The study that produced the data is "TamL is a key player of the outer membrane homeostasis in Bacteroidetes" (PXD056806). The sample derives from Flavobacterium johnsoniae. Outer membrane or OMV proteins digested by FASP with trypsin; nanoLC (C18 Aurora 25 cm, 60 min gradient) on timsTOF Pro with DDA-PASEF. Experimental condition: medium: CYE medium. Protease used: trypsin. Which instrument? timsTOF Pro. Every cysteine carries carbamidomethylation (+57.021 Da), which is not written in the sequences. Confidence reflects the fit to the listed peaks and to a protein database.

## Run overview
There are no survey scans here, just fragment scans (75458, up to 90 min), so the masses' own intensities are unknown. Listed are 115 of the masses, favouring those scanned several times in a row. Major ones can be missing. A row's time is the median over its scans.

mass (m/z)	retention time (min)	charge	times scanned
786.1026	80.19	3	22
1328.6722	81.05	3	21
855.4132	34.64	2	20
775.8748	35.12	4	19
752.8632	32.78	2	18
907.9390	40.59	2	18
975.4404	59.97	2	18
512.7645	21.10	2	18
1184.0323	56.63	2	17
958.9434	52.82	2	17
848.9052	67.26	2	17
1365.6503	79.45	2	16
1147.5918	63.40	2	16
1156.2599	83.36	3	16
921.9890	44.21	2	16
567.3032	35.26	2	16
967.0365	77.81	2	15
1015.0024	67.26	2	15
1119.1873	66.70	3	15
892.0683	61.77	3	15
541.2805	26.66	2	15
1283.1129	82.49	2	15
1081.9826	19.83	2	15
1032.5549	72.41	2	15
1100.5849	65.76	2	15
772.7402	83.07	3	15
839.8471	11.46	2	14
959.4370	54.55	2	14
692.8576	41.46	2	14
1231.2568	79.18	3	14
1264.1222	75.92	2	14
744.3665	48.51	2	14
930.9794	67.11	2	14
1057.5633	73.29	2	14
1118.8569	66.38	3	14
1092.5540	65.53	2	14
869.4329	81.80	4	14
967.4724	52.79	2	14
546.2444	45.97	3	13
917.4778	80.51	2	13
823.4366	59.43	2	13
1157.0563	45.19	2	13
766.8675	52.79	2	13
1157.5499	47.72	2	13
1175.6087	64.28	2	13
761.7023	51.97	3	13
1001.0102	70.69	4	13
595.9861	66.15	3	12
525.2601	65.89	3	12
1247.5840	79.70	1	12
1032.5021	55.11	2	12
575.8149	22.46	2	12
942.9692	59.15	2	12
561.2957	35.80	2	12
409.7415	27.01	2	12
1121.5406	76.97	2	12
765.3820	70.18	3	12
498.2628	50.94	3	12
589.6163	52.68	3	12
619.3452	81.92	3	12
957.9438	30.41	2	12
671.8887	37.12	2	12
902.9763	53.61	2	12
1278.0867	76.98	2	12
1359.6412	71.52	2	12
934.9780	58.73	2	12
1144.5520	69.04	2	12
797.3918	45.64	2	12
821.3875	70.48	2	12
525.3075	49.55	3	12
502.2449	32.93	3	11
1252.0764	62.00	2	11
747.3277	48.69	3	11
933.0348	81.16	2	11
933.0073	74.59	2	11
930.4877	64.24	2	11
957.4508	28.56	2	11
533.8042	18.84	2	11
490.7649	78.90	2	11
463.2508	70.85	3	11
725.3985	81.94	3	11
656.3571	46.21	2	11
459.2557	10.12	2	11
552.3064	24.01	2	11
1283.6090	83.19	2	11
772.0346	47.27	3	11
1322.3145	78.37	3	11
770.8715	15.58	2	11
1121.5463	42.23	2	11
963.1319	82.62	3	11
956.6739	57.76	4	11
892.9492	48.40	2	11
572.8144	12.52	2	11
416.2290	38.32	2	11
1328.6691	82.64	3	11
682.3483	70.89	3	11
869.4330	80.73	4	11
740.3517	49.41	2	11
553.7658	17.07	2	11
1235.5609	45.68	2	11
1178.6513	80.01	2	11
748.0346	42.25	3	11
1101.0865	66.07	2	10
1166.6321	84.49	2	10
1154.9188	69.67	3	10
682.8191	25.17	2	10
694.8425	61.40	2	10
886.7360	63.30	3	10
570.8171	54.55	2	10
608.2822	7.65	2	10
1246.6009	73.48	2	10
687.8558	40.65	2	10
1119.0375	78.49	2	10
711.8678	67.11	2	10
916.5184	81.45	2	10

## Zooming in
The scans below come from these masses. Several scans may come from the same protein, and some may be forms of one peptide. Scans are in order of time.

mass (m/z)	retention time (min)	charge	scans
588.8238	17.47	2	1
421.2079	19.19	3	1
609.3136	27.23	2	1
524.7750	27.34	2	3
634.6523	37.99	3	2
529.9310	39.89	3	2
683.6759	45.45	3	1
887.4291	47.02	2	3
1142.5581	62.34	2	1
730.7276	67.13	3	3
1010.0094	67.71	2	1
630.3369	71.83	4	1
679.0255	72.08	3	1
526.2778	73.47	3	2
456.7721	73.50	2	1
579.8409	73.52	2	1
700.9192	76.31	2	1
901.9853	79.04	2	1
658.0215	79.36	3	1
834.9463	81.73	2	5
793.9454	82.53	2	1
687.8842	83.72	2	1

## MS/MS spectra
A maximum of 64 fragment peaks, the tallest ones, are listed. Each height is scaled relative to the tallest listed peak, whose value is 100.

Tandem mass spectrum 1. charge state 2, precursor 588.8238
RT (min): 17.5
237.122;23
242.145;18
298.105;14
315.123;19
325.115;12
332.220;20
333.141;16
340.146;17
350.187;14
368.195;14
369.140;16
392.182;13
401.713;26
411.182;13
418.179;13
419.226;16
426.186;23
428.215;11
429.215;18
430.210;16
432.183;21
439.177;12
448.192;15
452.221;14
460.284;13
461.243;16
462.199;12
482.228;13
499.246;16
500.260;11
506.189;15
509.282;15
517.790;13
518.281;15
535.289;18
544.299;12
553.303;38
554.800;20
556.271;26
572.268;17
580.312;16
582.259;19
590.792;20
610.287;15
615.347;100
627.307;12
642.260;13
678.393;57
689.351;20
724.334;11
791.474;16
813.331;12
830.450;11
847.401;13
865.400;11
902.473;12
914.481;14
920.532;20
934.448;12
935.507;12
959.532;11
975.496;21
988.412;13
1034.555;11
Best match: AANELAFQGKK [99%]
Protein: NADH dehydrogenase subunit L (nuoL, A5FKJ6)
Fragment assignments: 369.140: b4-17, 428.215: int(ANEL), 460.284: y4, 482.228: b5-17, 499.246: b5, 517.790: y9^2, 544.299: y10-18^2, 553.303: y10^2, 580.312: p-17^2, 678.393: y6, 791.474: y7, 920.532: y8, 1034.555: y9

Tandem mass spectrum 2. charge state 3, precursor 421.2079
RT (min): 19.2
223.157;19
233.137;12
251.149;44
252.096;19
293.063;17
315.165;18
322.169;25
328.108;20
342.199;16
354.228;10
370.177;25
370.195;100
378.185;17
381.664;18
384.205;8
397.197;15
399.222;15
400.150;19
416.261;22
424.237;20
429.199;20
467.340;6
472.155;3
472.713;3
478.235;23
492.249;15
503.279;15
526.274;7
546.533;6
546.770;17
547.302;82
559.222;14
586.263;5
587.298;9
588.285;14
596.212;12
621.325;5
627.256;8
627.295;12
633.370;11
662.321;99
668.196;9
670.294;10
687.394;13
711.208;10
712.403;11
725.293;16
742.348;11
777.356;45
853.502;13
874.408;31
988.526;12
Best match: HLHPDDMQIR [99%]
Protein: histidine kinase (Fjoh_4842, A5FAC0)
Fragment assignments: 223.157: a2, 233.137: b2-18, 251.149: b2, 370.195: b3-18, 416.261: y3, 429.199: y7-17^2, 547.302: y4, 777.356: y6, 874.408: y7

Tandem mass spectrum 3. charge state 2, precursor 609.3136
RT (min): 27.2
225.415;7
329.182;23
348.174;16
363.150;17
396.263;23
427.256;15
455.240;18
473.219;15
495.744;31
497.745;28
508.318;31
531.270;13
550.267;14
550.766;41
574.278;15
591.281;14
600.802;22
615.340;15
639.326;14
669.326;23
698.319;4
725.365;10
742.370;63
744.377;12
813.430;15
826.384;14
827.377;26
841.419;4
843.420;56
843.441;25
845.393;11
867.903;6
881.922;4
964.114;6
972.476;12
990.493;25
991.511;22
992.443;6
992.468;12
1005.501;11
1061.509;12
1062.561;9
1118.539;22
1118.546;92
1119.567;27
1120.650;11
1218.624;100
Best match: VGAFTDIHTEK [99%]
Protein: histidine kinase (Fjoh_4842, A5FAC0)
Fragment assignments: 495.744: y8^2, 531.270: y9^2, 550.766: y10-18^2, 591.281: b6, 600.802: p-17^2, 742.370: y6, 826.384: y7-17, 841.419: b8, 843.420: y7, 972.476: y8-18, 990.493: y8, 1061.509: y9, 1118.546: y10

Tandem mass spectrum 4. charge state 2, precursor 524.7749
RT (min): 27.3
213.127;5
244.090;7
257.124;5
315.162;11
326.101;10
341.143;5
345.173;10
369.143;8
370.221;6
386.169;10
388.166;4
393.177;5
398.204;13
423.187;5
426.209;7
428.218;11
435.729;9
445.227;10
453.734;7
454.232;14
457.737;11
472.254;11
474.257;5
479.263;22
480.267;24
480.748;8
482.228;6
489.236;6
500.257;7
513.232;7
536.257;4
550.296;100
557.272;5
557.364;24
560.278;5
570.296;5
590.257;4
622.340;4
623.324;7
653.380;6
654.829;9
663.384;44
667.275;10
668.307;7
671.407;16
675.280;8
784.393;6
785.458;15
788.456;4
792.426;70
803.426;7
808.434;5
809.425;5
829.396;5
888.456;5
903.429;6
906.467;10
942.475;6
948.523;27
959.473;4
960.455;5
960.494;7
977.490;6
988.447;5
Relative to scan 1, the neutral mass is about 128.10 Da lighter. Moved by the same mass, divided by the ion's charge: that scan's y6 to 550.296 (y5 here), y7 to 663.384 (y6 here), y8 to 792.426 (y7 here), y9 to 906.467 (y8 here), y9^2 to 453.734 (y8^2 here).
Best match: AANELAFQGK [99%]
Protein: NADH dehydrogenase subunit L (nuoL, A5FKJ6)
Fragment assignments: 257.124: b3, 315.162: y3-17, 369.143: b4-17, 386.169: b4, 445.227: y8-17^2, 453.734: y8^2, 479.263: y4, 480.748: y9-17^2, 482.228: b5-17, 550.296: y5, 570.296: b6, 663.384: y6, 792.426: y7, 888.456: y8-18, 906.467: y8, 960.494: y9-17, 977.490: y9

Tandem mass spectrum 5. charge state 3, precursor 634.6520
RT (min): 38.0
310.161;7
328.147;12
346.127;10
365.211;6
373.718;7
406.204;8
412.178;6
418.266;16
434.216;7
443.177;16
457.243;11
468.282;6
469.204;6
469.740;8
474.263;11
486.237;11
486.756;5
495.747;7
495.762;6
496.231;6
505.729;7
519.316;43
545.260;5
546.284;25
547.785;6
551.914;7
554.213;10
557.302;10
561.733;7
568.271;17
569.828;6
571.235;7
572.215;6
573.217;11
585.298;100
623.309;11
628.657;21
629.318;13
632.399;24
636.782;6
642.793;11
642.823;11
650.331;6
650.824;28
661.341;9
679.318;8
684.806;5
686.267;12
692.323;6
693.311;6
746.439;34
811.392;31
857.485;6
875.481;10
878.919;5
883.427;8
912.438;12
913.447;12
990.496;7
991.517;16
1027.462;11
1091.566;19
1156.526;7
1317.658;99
Best match: KQDNVPETDENITGLTK [99%]
Protein: NADH dehydrogenase subunit L (nuoL, A5FKJ6)
Fragment assignments: 346.127: int(ETD), 365.211: y7-17^2, 373.718: y7^2, 406.204: b7^2, 418.266: y4, 443.177: int(PETD), 469.204: b4-17, 486.237: b4, 486.756: y9-18^2, 495.762: y9^2, 505.729: b9-17^2, 519.316: y5, 546.284: y10^2, 557.302: a5, 568.271: b5-17, 585.298: b5, 628.657: p-18^3, 632.399: y6, 650.331: y12-18^2, 650.824: y12-17^2, 686.267: int(PETDEN), 692.323: b12^2, 746.439: y7, 811.392: b7, 857.485: y8-18, 875.481: y8, 878.919: y16-17^2, 912.438: b8, 913.447: b8 13C, 990.496: y9, 1027.462: b9, 1091.566: y10, 1156.526: b10, 1317.658: y12

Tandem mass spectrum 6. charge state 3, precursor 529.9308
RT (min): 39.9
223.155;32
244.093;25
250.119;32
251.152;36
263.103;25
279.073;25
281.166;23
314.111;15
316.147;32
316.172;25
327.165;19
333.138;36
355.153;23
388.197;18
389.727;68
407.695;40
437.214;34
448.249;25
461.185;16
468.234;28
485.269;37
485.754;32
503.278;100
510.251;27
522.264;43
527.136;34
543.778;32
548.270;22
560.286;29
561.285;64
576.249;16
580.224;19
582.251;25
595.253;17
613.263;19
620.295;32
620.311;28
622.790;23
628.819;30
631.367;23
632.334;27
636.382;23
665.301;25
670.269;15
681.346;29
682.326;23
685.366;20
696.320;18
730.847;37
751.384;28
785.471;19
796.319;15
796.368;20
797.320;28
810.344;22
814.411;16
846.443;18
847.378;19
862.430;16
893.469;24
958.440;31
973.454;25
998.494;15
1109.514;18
Best match: SMIHPEDFKENIK [99%]
Protein: histidine kinase (Fjoh_4842, A5FAC0)
Fragment assignments: 389.727: y6^2, 485.269: y4-18, 503.278: y4, 548.270: b5-18, 560.286: y9^2, 620.311: y10-17^2, 628.819: y10^2, 631.367: y5, 685.366: y11^2, 810.344: b7, 893.469: y7

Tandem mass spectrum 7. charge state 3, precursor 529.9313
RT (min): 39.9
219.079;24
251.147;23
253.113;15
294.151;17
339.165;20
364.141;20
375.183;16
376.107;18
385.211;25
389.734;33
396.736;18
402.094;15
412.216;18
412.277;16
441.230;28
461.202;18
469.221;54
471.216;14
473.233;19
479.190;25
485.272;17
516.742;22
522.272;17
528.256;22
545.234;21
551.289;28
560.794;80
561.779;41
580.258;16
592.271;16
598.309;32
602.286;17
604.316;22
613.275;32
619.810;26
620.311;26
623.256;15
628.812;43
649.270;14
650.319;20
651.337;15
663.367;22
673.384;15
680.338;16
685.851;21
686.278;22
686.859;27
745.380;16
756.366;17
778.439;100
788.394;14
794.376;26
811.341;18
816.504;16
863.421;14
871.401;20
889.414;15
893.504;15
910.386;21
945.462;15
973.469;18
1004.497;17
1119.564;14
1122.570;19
Best match: SMIHPEDFKENIK [90%]
Protein: histidine kinase (Fjoh_4842, A5FAC0)
Fragment assignments: 219.079: b2, 469.221: b4, 479.190: int(HPED), 485.272: y4-18, 619.810: y10-18^2, 620.311: y10-18^2 13C, 628.812: y10^2, 778.439: y6, 1004.497: y8-18, 1119.564: y9

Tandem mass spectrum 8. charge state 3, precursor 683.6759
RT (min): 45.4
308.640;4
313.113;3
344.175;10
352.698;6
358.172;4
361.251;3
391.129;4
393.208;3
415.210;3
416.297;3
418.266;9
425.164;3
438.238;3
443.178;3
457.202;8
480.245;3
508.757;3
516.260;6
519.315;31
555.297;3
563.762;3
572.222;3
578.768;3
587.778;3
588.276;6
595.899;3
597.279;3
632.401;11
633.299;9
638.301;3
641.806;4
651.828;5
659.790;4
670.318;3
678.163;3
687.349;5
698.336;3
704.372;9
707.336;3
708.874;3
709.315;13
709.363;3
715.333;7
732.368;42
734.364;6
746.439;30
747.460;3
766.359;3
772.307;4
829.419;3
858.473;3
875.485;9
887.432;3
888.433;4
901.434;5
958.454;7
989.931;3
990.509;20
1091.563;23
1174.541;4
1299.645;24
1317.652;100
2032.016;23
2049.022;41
Relative to scan 5, the neutral mass is about 147.07 Da heavier. Recurring here: scan 5's y4, y5, y6, y7, y8, y9, y10 and y12. Moved by the same mass: scan 5's b4 to 633.299 (b5 here), b5 to 732.368 (b6 here), b7 to 958.454 (b8 here), b9 to 1174.541 (b10 here).
Best match: FKQDNVPETDENITGLTK [99%]
Protein: NADH dehydrogenase subunit L (nuoL, A5FKJ6)
Fragment assignments: 308.640: b5-17^2, 358.172: b6-17^2, 361.251: y3, 415.210: b7^2, 418.266: y4, 438.238: y8^2, 443.178: int(PETD), 457.202: int(QDNV), 519.315: y5, 572.222: int(PETDE), 578.768: b10-18^2, 587.778: b10^2, 632.401: y6, 633.299: b5, 704.372: a6, 708.874: y13^2, 709.315: b12^2, 715.333: b6-17, 732.368: b6, 746.439: y7, 829.419: b7, 875.485: y8, 887.432: y16^2, 901.434: b16^2, 958.454: b8, 990.509: y9, 1091.563: y10, 1174.541: b10, 1299.645: y12-18, 1317.652: y12, 2049.022: p

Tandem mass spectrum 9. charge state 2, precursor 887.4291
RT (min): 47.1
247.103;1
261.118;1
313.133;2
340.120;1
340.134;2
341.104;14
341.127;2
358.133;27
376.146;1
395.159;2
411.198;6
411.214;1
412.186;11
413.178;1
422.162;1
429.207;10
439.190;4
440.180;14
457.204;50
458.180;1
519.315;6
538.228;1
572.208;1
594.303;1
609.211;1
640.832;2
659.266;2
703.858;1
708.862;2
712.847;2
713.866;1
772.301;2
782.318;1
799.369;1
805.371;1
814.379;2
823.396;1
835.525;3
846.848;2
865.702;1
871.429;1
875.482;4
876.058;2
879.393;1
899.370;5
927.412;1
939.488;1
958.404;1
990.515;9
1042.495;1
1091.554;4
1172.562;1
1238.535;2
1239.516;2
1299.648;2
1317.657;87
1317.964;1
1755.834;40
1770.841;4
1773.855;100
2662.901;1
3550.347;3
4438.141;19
Compared with scan 5, the neutral mass is about 128.09 Da lighter. The peaks in common include scan 5's y5, y8, y9, y10 and y12. Shifted by that mass: scan 5's b5 to 457.204 (b4 here), b9 to 899.370 (b8 here).
Best match: QDNVPETDENITGLTK [90%]
Protein: NADH dehydrogenase subunit L (nuoL, A5FKJ6)
Fragment assignments: 340.120: b3-18, 341.104: b3-17, 358.133: b3, 429.207: a4, 439.190: b4-18, 440.180: b4-17, 457.204: b4, 519.315: y5, 708.862: y13^2, 823.396: y15^2, 875.482: y8, 899.370: b8, 990.515: y9, 1091.554: y10, 1299.648: y12-18, 1317.657: y12, 1773.855: p

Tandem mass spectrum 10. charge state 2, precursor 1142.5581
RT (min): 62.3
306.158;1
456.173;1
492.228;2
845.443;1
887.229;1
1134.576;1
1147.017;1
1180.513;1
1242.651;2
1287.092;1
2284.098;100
Best match: ACLFLGSGSVIHGLHGEQDMR [60%]
Protein: NADH dehydrogenase subunit L (nuoL, A5FKJ6), if the peptide is right
Fragment assignments: 306.158: y2, 492.228: b4, 1242.651: b12, 2284.098: p

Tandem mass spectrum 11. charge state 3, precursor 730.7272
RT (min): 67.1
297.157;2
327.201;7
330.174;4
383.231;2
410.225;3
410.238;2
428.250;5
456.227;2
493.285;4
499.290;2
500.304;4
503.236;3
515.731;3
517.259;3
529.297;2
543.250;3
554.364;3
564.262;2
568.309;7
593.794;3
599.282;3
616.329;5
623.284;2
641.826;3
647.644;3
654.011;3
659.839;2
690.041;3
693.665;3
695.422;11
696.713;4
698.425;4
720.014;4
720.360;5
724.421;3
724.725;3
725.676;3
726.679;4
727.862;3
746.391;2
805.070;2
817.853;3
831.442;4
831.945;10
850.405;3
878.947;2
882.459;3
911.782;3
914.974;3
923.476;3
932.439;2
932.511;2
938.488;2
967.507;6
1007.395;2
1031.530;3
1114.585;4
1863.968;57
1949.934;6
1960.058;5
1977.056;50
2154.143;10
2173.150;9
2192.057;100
Best match: NVLTTGIPYHGNEVPVPLNR [90%]
Protein: histidine kinase (Fjoh_4842, A5FAC0)
Fragment assignments: 327.201: b3, 410.238: b4-18, 428.250: b4, 529.297: b5, 568.309: b6-18, 616.329: y11^2, 695.422: y6, 724.725: p-18^3, 746.391: y13^2, 831.442: y15^2, 923.476: y17-18^2, 1863.968: y17, 1977.056: y18

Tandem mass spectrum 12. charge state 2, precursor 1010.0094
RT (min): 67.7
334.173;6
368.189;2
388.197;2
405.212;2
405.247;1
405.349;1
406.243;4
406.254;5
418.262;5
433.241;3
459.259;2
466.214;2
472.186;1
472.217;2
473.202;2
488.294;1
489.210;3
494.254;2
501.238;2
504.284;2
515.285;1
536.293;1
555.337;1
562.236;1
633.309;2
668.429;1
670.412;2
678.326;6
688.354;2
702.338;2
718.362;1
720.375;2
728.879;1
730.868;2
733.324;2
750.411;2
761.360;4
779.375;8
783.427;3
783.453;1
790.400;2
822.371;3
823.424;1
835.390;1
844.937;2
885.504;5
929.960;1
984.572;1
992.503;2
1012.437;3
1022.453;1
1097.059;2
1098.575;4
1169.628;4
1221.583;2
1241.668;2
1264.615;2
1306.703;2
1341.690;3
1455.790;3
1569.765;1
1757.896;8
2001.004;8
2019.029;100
Best match: VYAVMNTAADVTDLHLASK [90%]
Protein: histidine kinase (Fjoh_4842, A5FAC0)
Fragment assignments: 334.173: b3, 405.247: a4, 418.262: y4, 433.241: b4, 678.326: b6, 761.360: b7-18, 779.375: b7, 783.427: y7, 1098.575: y10, 1169.628: y11, 1341.690: y13, 1569.765: y15-17

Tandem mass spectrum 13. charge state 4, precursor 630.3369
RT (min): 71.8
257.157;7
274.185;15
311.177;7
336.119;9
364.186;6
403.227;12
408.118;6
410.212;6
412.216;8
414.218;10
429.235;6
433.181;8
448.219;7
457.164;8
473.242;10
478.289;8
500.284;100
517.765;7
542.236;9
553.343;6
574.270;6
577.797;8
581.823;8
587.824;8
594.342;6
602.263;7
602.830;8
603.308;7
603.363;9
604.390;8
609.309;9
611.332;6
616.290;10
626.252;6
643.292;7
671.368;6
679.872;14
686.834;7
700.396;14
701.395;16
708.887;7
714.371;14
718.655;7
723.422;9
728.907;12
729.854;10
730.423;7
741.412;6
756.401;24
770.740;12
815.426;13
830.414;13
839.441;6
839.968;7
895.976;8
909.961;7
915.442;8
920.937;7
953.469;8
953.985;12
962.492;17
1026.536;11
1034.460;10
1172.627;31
Best match: LVDKEENSFVGKPLFDSLPEVR [99%]
Protein: histidine kinase (Fjoh_4842, A5FAC0)
Fragment assignments: 257.157: y2-17, 274.185: y2, 403.227: y3, 448.219: int(NSFV), 473.242: y8-17^2, 500.284: y4, 700.396: y6, 714.371: b6, 728.907: y13^2, 815.426: y7, 909.961: b16^2, 915.442: b8, 953.469: b17^2, 962.492: y8, 1172.627: y10

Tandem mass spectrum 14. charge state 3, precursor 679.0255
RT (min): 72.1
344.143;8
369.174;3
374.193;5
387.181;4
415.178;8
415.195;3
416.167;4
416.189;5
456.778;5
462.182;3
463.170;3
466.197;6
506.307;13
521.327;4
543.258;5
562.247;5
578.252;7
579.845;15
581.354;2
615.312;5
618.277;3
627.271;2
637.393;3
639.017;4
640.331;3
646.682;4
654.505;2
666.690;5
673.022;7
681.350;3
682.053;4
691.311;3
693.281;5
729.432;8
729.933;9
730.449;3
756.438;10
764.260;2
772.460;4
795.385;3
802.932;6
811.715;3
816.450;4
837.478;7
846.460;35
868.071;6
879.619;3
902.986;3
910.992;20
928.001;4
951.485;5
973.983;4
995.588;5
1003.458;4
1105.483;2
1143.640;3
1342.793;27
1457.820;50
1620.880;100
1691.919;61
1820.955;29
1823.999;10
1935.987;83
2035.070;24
Best match: VDEAYDAIFVRPVNALSR [99%]
Protein: NADH dehydrogenase subunit L (nuoL, A5FKJ6)
Fragment assignments: 344.143: b3, 415.178: b4, 456.778: y8^2, 506.307: y9^2, 578.252: b5, 579.845: y10^2, 640.331: b11^2, 673.022: p-18^3, 693.281: b6, 756.438: y7, 846.460: y15^2, 910.992: y16^2, 1342.793: y12, 1457.820: y13, 1620.880: y14, 1691.919: y15, 1820.955: y16, 1935.987: y17, 2035.070: p

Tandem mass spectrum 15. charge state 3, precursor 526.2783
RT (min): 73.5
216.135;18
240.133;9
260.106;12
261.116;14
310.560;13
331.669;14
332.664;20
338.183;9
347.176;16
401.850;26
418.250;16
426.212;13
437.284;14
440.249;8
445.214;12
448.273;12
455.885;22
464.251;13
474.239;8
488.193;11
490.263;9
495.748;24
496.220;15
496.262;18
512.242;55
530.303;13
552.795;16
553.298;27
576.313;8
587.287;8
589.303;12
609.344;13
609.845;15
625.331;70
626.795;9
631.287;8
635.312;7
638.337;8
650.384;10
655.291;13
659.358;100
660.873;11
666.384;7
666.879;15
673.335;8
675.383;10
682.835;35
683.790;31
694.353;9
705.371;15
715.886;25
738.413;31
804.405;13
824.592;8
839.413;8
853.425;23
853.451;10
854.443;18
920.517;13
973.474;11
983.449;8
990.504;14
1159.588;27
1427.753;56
Best match: MQTLIHDLLSYSR [99%]
Protein: histidine kinase (Fjoh_4842, A5FAC0)
Fragment assignments: 260.106: b2, 474.239: b4, 495.748: y8^2, 512.242: y4, 625.331: y5, 659.358: y11^2, 738.413: y6, 839.413: b7, 853.451: y7, 973.474: y8-17, 990.504: y8, 1427.753: y12-18

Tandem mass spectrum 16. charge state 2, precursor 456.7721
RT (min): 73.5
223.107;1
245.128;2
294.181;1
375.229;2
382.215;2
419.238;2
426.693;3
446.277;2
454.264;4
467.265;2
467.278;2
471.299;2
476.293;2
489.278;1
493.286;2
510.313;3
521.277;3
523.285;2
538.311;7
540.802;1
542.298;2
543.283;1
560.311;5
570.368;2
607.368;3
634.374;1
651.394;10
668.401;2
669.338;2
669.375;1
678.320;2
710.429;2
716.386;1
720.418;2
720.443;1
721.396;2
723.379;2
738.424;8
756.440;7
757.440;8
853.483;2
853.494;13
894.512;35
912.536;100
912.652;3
Best match: RPVNALSR [99%]
Protein: NADH dehydrogenase subunit L (nuoL, A5FKJ6)
Fragment assignments: 245.128: y2-17, 375.229: y3, 446.277: y4, 467.278: b4, 510.313: a5, 521.277: b5-17, 538.311: b5, 542.298: y5-18, 543.283: y5-17, 560.311: y5, 634.374: b6-17, 651.394: b6, 710.429: a7, 720.418: b7-18, 721.396: b7-17, 738.424: b7, 756.440: y7, 912.536: p

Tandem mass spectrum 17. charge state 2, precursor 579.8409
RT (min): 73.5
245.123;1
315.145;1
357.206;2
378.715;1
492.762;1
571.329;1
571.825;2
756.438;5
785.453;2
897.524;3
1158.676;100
Best match: FVRPVNALSR [85%]
Protein: NADH dehydrogenase subunit L (nuoL, A5FKJ6)
Fragment assignments: 245.123: y2-17, 357.206: b6^2, 378.715: y7^2, 571.329: p-17^2, 756.438: y7, 897.524: b8, 1158.676: p

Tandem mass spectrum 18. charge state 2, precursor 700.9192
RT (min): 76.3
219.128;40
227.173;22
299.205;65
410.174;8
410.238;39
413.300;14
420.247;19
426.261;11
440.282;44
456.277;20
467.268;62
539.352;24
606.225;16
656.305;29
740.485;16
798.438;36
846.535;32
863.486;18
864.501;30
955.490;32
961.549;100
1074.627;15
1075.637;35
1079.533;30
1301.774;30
Best match: VGGILVTVIETTAK [90%]
Protein: histidine kinase (Fjoh_4842, A5FAC0)
Fragment assignments: 420.247: y4, 440.282: b5, 539.352: b6, 961.549: y9, 1074.627: y10, 1301.774: y13

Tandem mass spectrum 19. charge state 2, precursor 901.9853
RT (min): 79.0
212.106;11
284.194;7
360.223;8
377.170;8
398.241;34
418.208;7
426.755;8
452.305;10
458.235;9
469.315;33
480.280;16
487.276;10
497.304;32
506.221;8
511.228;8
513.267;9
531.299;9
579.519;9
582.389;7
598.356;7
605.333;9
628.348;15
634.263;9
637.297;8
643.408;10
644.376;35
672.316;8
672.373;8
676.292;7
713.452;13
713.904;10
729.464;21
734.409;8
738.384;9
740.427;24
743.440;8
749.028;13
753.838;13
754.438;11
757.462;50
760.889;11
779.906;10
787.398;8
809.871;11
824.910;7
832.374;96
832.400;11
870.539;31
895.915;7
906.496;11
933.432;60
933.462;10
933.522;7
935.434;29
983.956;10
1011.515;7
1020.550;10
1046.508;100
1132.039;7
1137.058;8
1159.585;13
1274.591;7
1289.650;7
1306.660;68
Best match: GLINVFLITPQTSDER [99%]
Protein: Tryptophan synthase alpha chain (trpA, A5FA76)
Fragment assignments: 284.194: b3, 398.241: b4, 469.315: a5, 480.280: b5-17, 497.304: b5, 506.221: y4, 644.376: b6, 729.464: a7, 740.427: b7-17, 757.462: b7, 832.374: y7, 870.539: b8, 933.432: y8, 1046.508: y9, 1159.585: y10, 1289.650: y11-17, 1306.660: y11

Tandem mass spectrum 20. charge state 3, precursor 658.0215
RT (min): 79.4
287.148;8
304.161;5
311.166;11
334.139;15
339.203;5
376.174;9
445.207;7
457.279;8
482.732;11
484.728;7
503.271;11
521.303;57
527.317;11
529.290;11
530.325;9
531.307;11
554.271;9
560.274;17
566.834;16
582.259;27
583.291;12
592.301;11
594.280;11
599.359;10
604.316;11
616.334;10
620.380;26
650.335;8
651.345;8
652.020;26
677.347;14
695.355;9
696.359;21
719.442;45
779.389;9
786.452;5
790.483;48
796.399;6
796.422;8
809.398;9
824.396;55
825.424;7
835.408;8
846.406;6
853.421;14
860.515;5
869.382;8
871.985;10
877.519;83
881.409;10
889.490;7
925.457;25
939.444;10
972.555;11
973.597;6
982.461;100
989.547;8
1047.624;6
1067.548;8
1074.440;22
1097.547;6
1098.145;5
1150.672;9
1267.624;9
Best match: FRDYIETGLSAVVFGLGK [99%]
Protein: NADH dehydrogenase subunit L (nuoL, A5FKJ6)
Fragment assignments: 287.148: b2-17, 482.732: b8-18^2, 521.303: y5, 554.271: a4, 582.259: b4, 583.291: b10-17^2, 620.380: y6, 652.020: p-18^3, 677.347: b5-18, 695.355: b5, 719.442: y7, 790.483: y8, 796.399: a6, 824.396: b6, 877.519: y9, 925.457: b7, 982.461: b8, 1047.624: y11

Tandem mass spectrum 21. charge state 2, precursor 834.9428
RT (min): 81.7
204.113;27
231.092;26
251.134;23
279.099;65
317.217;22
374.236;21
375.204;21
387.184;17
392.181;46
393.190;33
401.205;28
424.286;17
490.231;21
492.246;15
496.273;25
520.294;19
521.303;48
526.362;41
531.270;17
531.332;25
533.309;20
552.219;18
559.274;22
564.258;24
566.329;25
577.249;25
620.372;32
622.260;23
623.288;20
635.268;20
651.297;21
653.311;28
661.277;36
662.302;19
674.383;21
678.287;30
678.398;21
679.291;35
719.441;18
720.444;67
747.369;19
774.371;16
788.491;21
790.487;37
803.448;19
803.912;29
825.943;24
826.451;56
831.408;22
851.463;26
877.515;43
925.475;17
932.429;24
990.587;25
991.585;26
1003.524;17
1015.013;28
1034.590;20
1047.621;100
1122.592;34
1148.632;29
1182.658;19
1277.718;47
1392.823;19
Relative to scan 20, this peptide measures about 303.17 Da lighter. The peaks in common include that scan's y5, y6, y7, y8, y9 and y11. Shifted by that mass: scan 20's b5 to 392.181 (b3 here), b8 to 679.291 (b6 here).
Best match: DYIETGLSAVVFGLGK [99%]
Protein: NADH dehydrogenase subunit L (nuoL, A5FKJ6)
Fragment assignments: 279.099: b2, 317.217: y3, 374.236: y4, 375.204: int(FGLG), 392.181: b3, 521.303: y5, 566.329: y12-17^2, 620.372: y6, 622.260: b5, 651.297: a6, 661.277: b6-18, 679.291: b6, 719.441: y7, 774.371: b7-18, 790.487: y8, 825.943: p-18^2, 877.515: y9, 932.429: b9-18, 990.587: y10, 991.585: y10 13C, 1047.621: y11, 1277.718: y13

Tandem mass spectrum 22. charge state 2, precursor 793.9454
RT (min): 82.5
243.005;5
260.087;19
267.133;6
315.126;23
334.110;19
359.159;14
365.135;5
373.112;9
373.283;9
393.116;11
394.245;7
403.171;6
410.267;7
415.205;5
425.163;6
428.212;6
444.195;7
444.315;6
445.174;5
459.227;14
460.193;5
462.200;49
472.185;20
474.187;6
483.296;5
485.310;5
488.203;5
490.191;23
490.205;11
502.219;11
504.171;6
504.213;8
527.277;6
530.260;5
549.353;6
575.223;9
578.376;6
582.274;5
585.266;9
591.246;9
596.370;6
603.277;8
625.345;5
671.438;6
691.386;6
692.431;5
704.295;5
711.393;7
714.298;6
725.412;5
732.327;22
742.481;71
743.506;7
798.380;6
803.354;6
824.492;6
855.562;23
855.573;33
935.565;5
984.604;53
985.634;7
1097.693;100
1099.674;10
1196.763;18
Best match: GSDMVIEIANLALLK [99%]
Protein: histidine kinase (Fjoh_4842, A5FAC0)
Fragment assignments: 260.087: b3, 373.112: b4-18, 373.283: y3, 428.212: int(EIAN), 444.315: y4, 459.227: int(DMVI), 462.200: a5, 472.185: b5-18, 490.191: b5, 549.353: y10^2, 585.266: b6-18, 603.277: b6, 671.438: y6, 732.327: b7, 742.481: y7, 855.562: y8, 984.604: y9, 1097.693: y10, 1196.763: y11

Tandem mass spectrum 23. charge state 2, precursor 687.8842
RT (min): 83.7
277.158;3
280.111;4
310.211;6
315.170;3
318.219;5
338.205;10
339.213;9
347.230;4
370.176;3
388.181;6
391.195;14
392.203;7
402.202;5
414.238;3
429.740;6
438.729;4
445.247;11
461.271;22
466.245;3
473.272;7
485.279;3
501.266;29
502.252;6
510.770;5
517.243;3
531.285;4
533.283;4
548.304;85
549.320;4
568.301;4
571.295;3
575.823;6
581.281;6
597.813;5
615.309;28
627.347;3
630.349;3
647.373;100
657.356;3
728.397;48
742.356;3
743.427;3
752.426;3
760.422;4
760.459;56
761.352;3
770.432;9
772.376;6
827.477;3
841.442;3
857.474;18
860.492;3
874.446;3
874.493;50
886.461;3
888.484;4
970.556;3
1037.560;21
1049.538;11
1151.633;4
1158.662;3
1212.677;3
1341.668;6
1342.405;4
Best match: (pyro)-QLLYNLVSNSLK [99%]
Protein: histidine kinase (Fjoh_4842, A5FAC0)
Fragment assignments: 310.211: a3, 338.205: b3, 347.230: y3, 388.181: int(VSNS), 391.195: int(LYN), 461.271: y4, 473.272: a4, 501.266: b4, 510.770: y9-17^2, 531.285: y5-17, 548.304: y5, 575.823: y10^2, 615.309: b5, 630.349: y6-17, 647.373: y6, 728.397: b6, 743.427: y7-17, 760.459: y7, 827.477: b7, 857.474: y8-17, 874.493: y8, 1037.560: y9

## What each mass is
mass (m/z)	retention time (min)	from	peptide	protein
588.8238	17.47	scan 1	AANELAFQGKK	nuoL
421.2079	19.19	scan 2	HLHPDDMQIR	histidine kinase (A5FAC0)
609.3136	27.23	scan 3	VGAFTDIHTEK	histidine kinase (A5FAC0)
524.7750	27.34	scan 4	AANELAFQGK	nuoL
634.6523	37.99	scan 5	KQDNVPETDENITGLTK	nuoL
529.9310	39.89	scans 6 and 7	SMIHPEDFKENIK	histidine kinase (A5FAC0)
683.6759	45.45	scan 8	FKQDNVPETDENITGLTK	nuoL
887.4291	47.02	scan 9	QDNVPETDENITGLTK	nuoL
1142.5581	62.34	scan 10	ACLFLGSGSVIHGLHGEQDMR (uncertain)	nuoL, if the peptide is right
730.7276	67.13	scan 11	NVLTTGIPYHGNEVPVPLNR	histidine kinase (A5FAC0)
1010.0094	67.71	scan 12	VYAVMNTAADVTDLHLASK	histidine kinase (A5FAC0)
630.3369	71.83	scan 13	LVDKEENSFVGKPLFDSLPEVR	histidine kinase (A5FAC0)
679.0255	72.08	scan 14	VDEAYDAIFVRPVNALSR	nuoL
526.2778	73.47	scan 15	MQTLIHDLLSYSR	histidine kinase (A5FAC0)
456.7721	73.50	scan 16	RPVNALSR	nuoL
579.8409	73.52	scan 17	FVRPVNALSR	nuoL
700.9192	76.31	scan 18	VGGILVTVIETTAK	histidine kinase (A5FAC0)
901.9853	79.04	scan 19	GLINVFLITPQTSDER	trpA
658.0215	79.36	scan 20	FRDYIETGLSAVVFGLGK	nuoL
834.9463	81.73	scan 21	DYIETGLSAVVFGLGK	nuoL
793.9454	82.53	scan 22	GSDMVIEIANLALLK	histidine kinase (A5FAC0)
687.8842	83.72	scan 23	(pyro)-QLLYNLVSNSLK	histidine kinase (A5FAC0)

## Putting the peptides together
- Scans 1, 4, 5, 8, 9, 14, 16, 17, 20 and 21: 10 peptides of NADH dehydrogenase subunit L (nuoL, A5FKJ6). These scans cover residues 527-544, 552-569 and 571-599 of its 627 residues. Scan 10 may belong here too.
- Scans 2, 3, 6, 7, 11, 12, 13, 15, 18, 22 and 23: 10 peptides of histidine kinase (Fjoh_4842, A5FAC0). These scans cover residues 146-159, 407-425, 465-486, 495-514, 612-621, 707-721, 866-878, 924-934, 1158-1170 and 1222-1233 of its 1339 residues.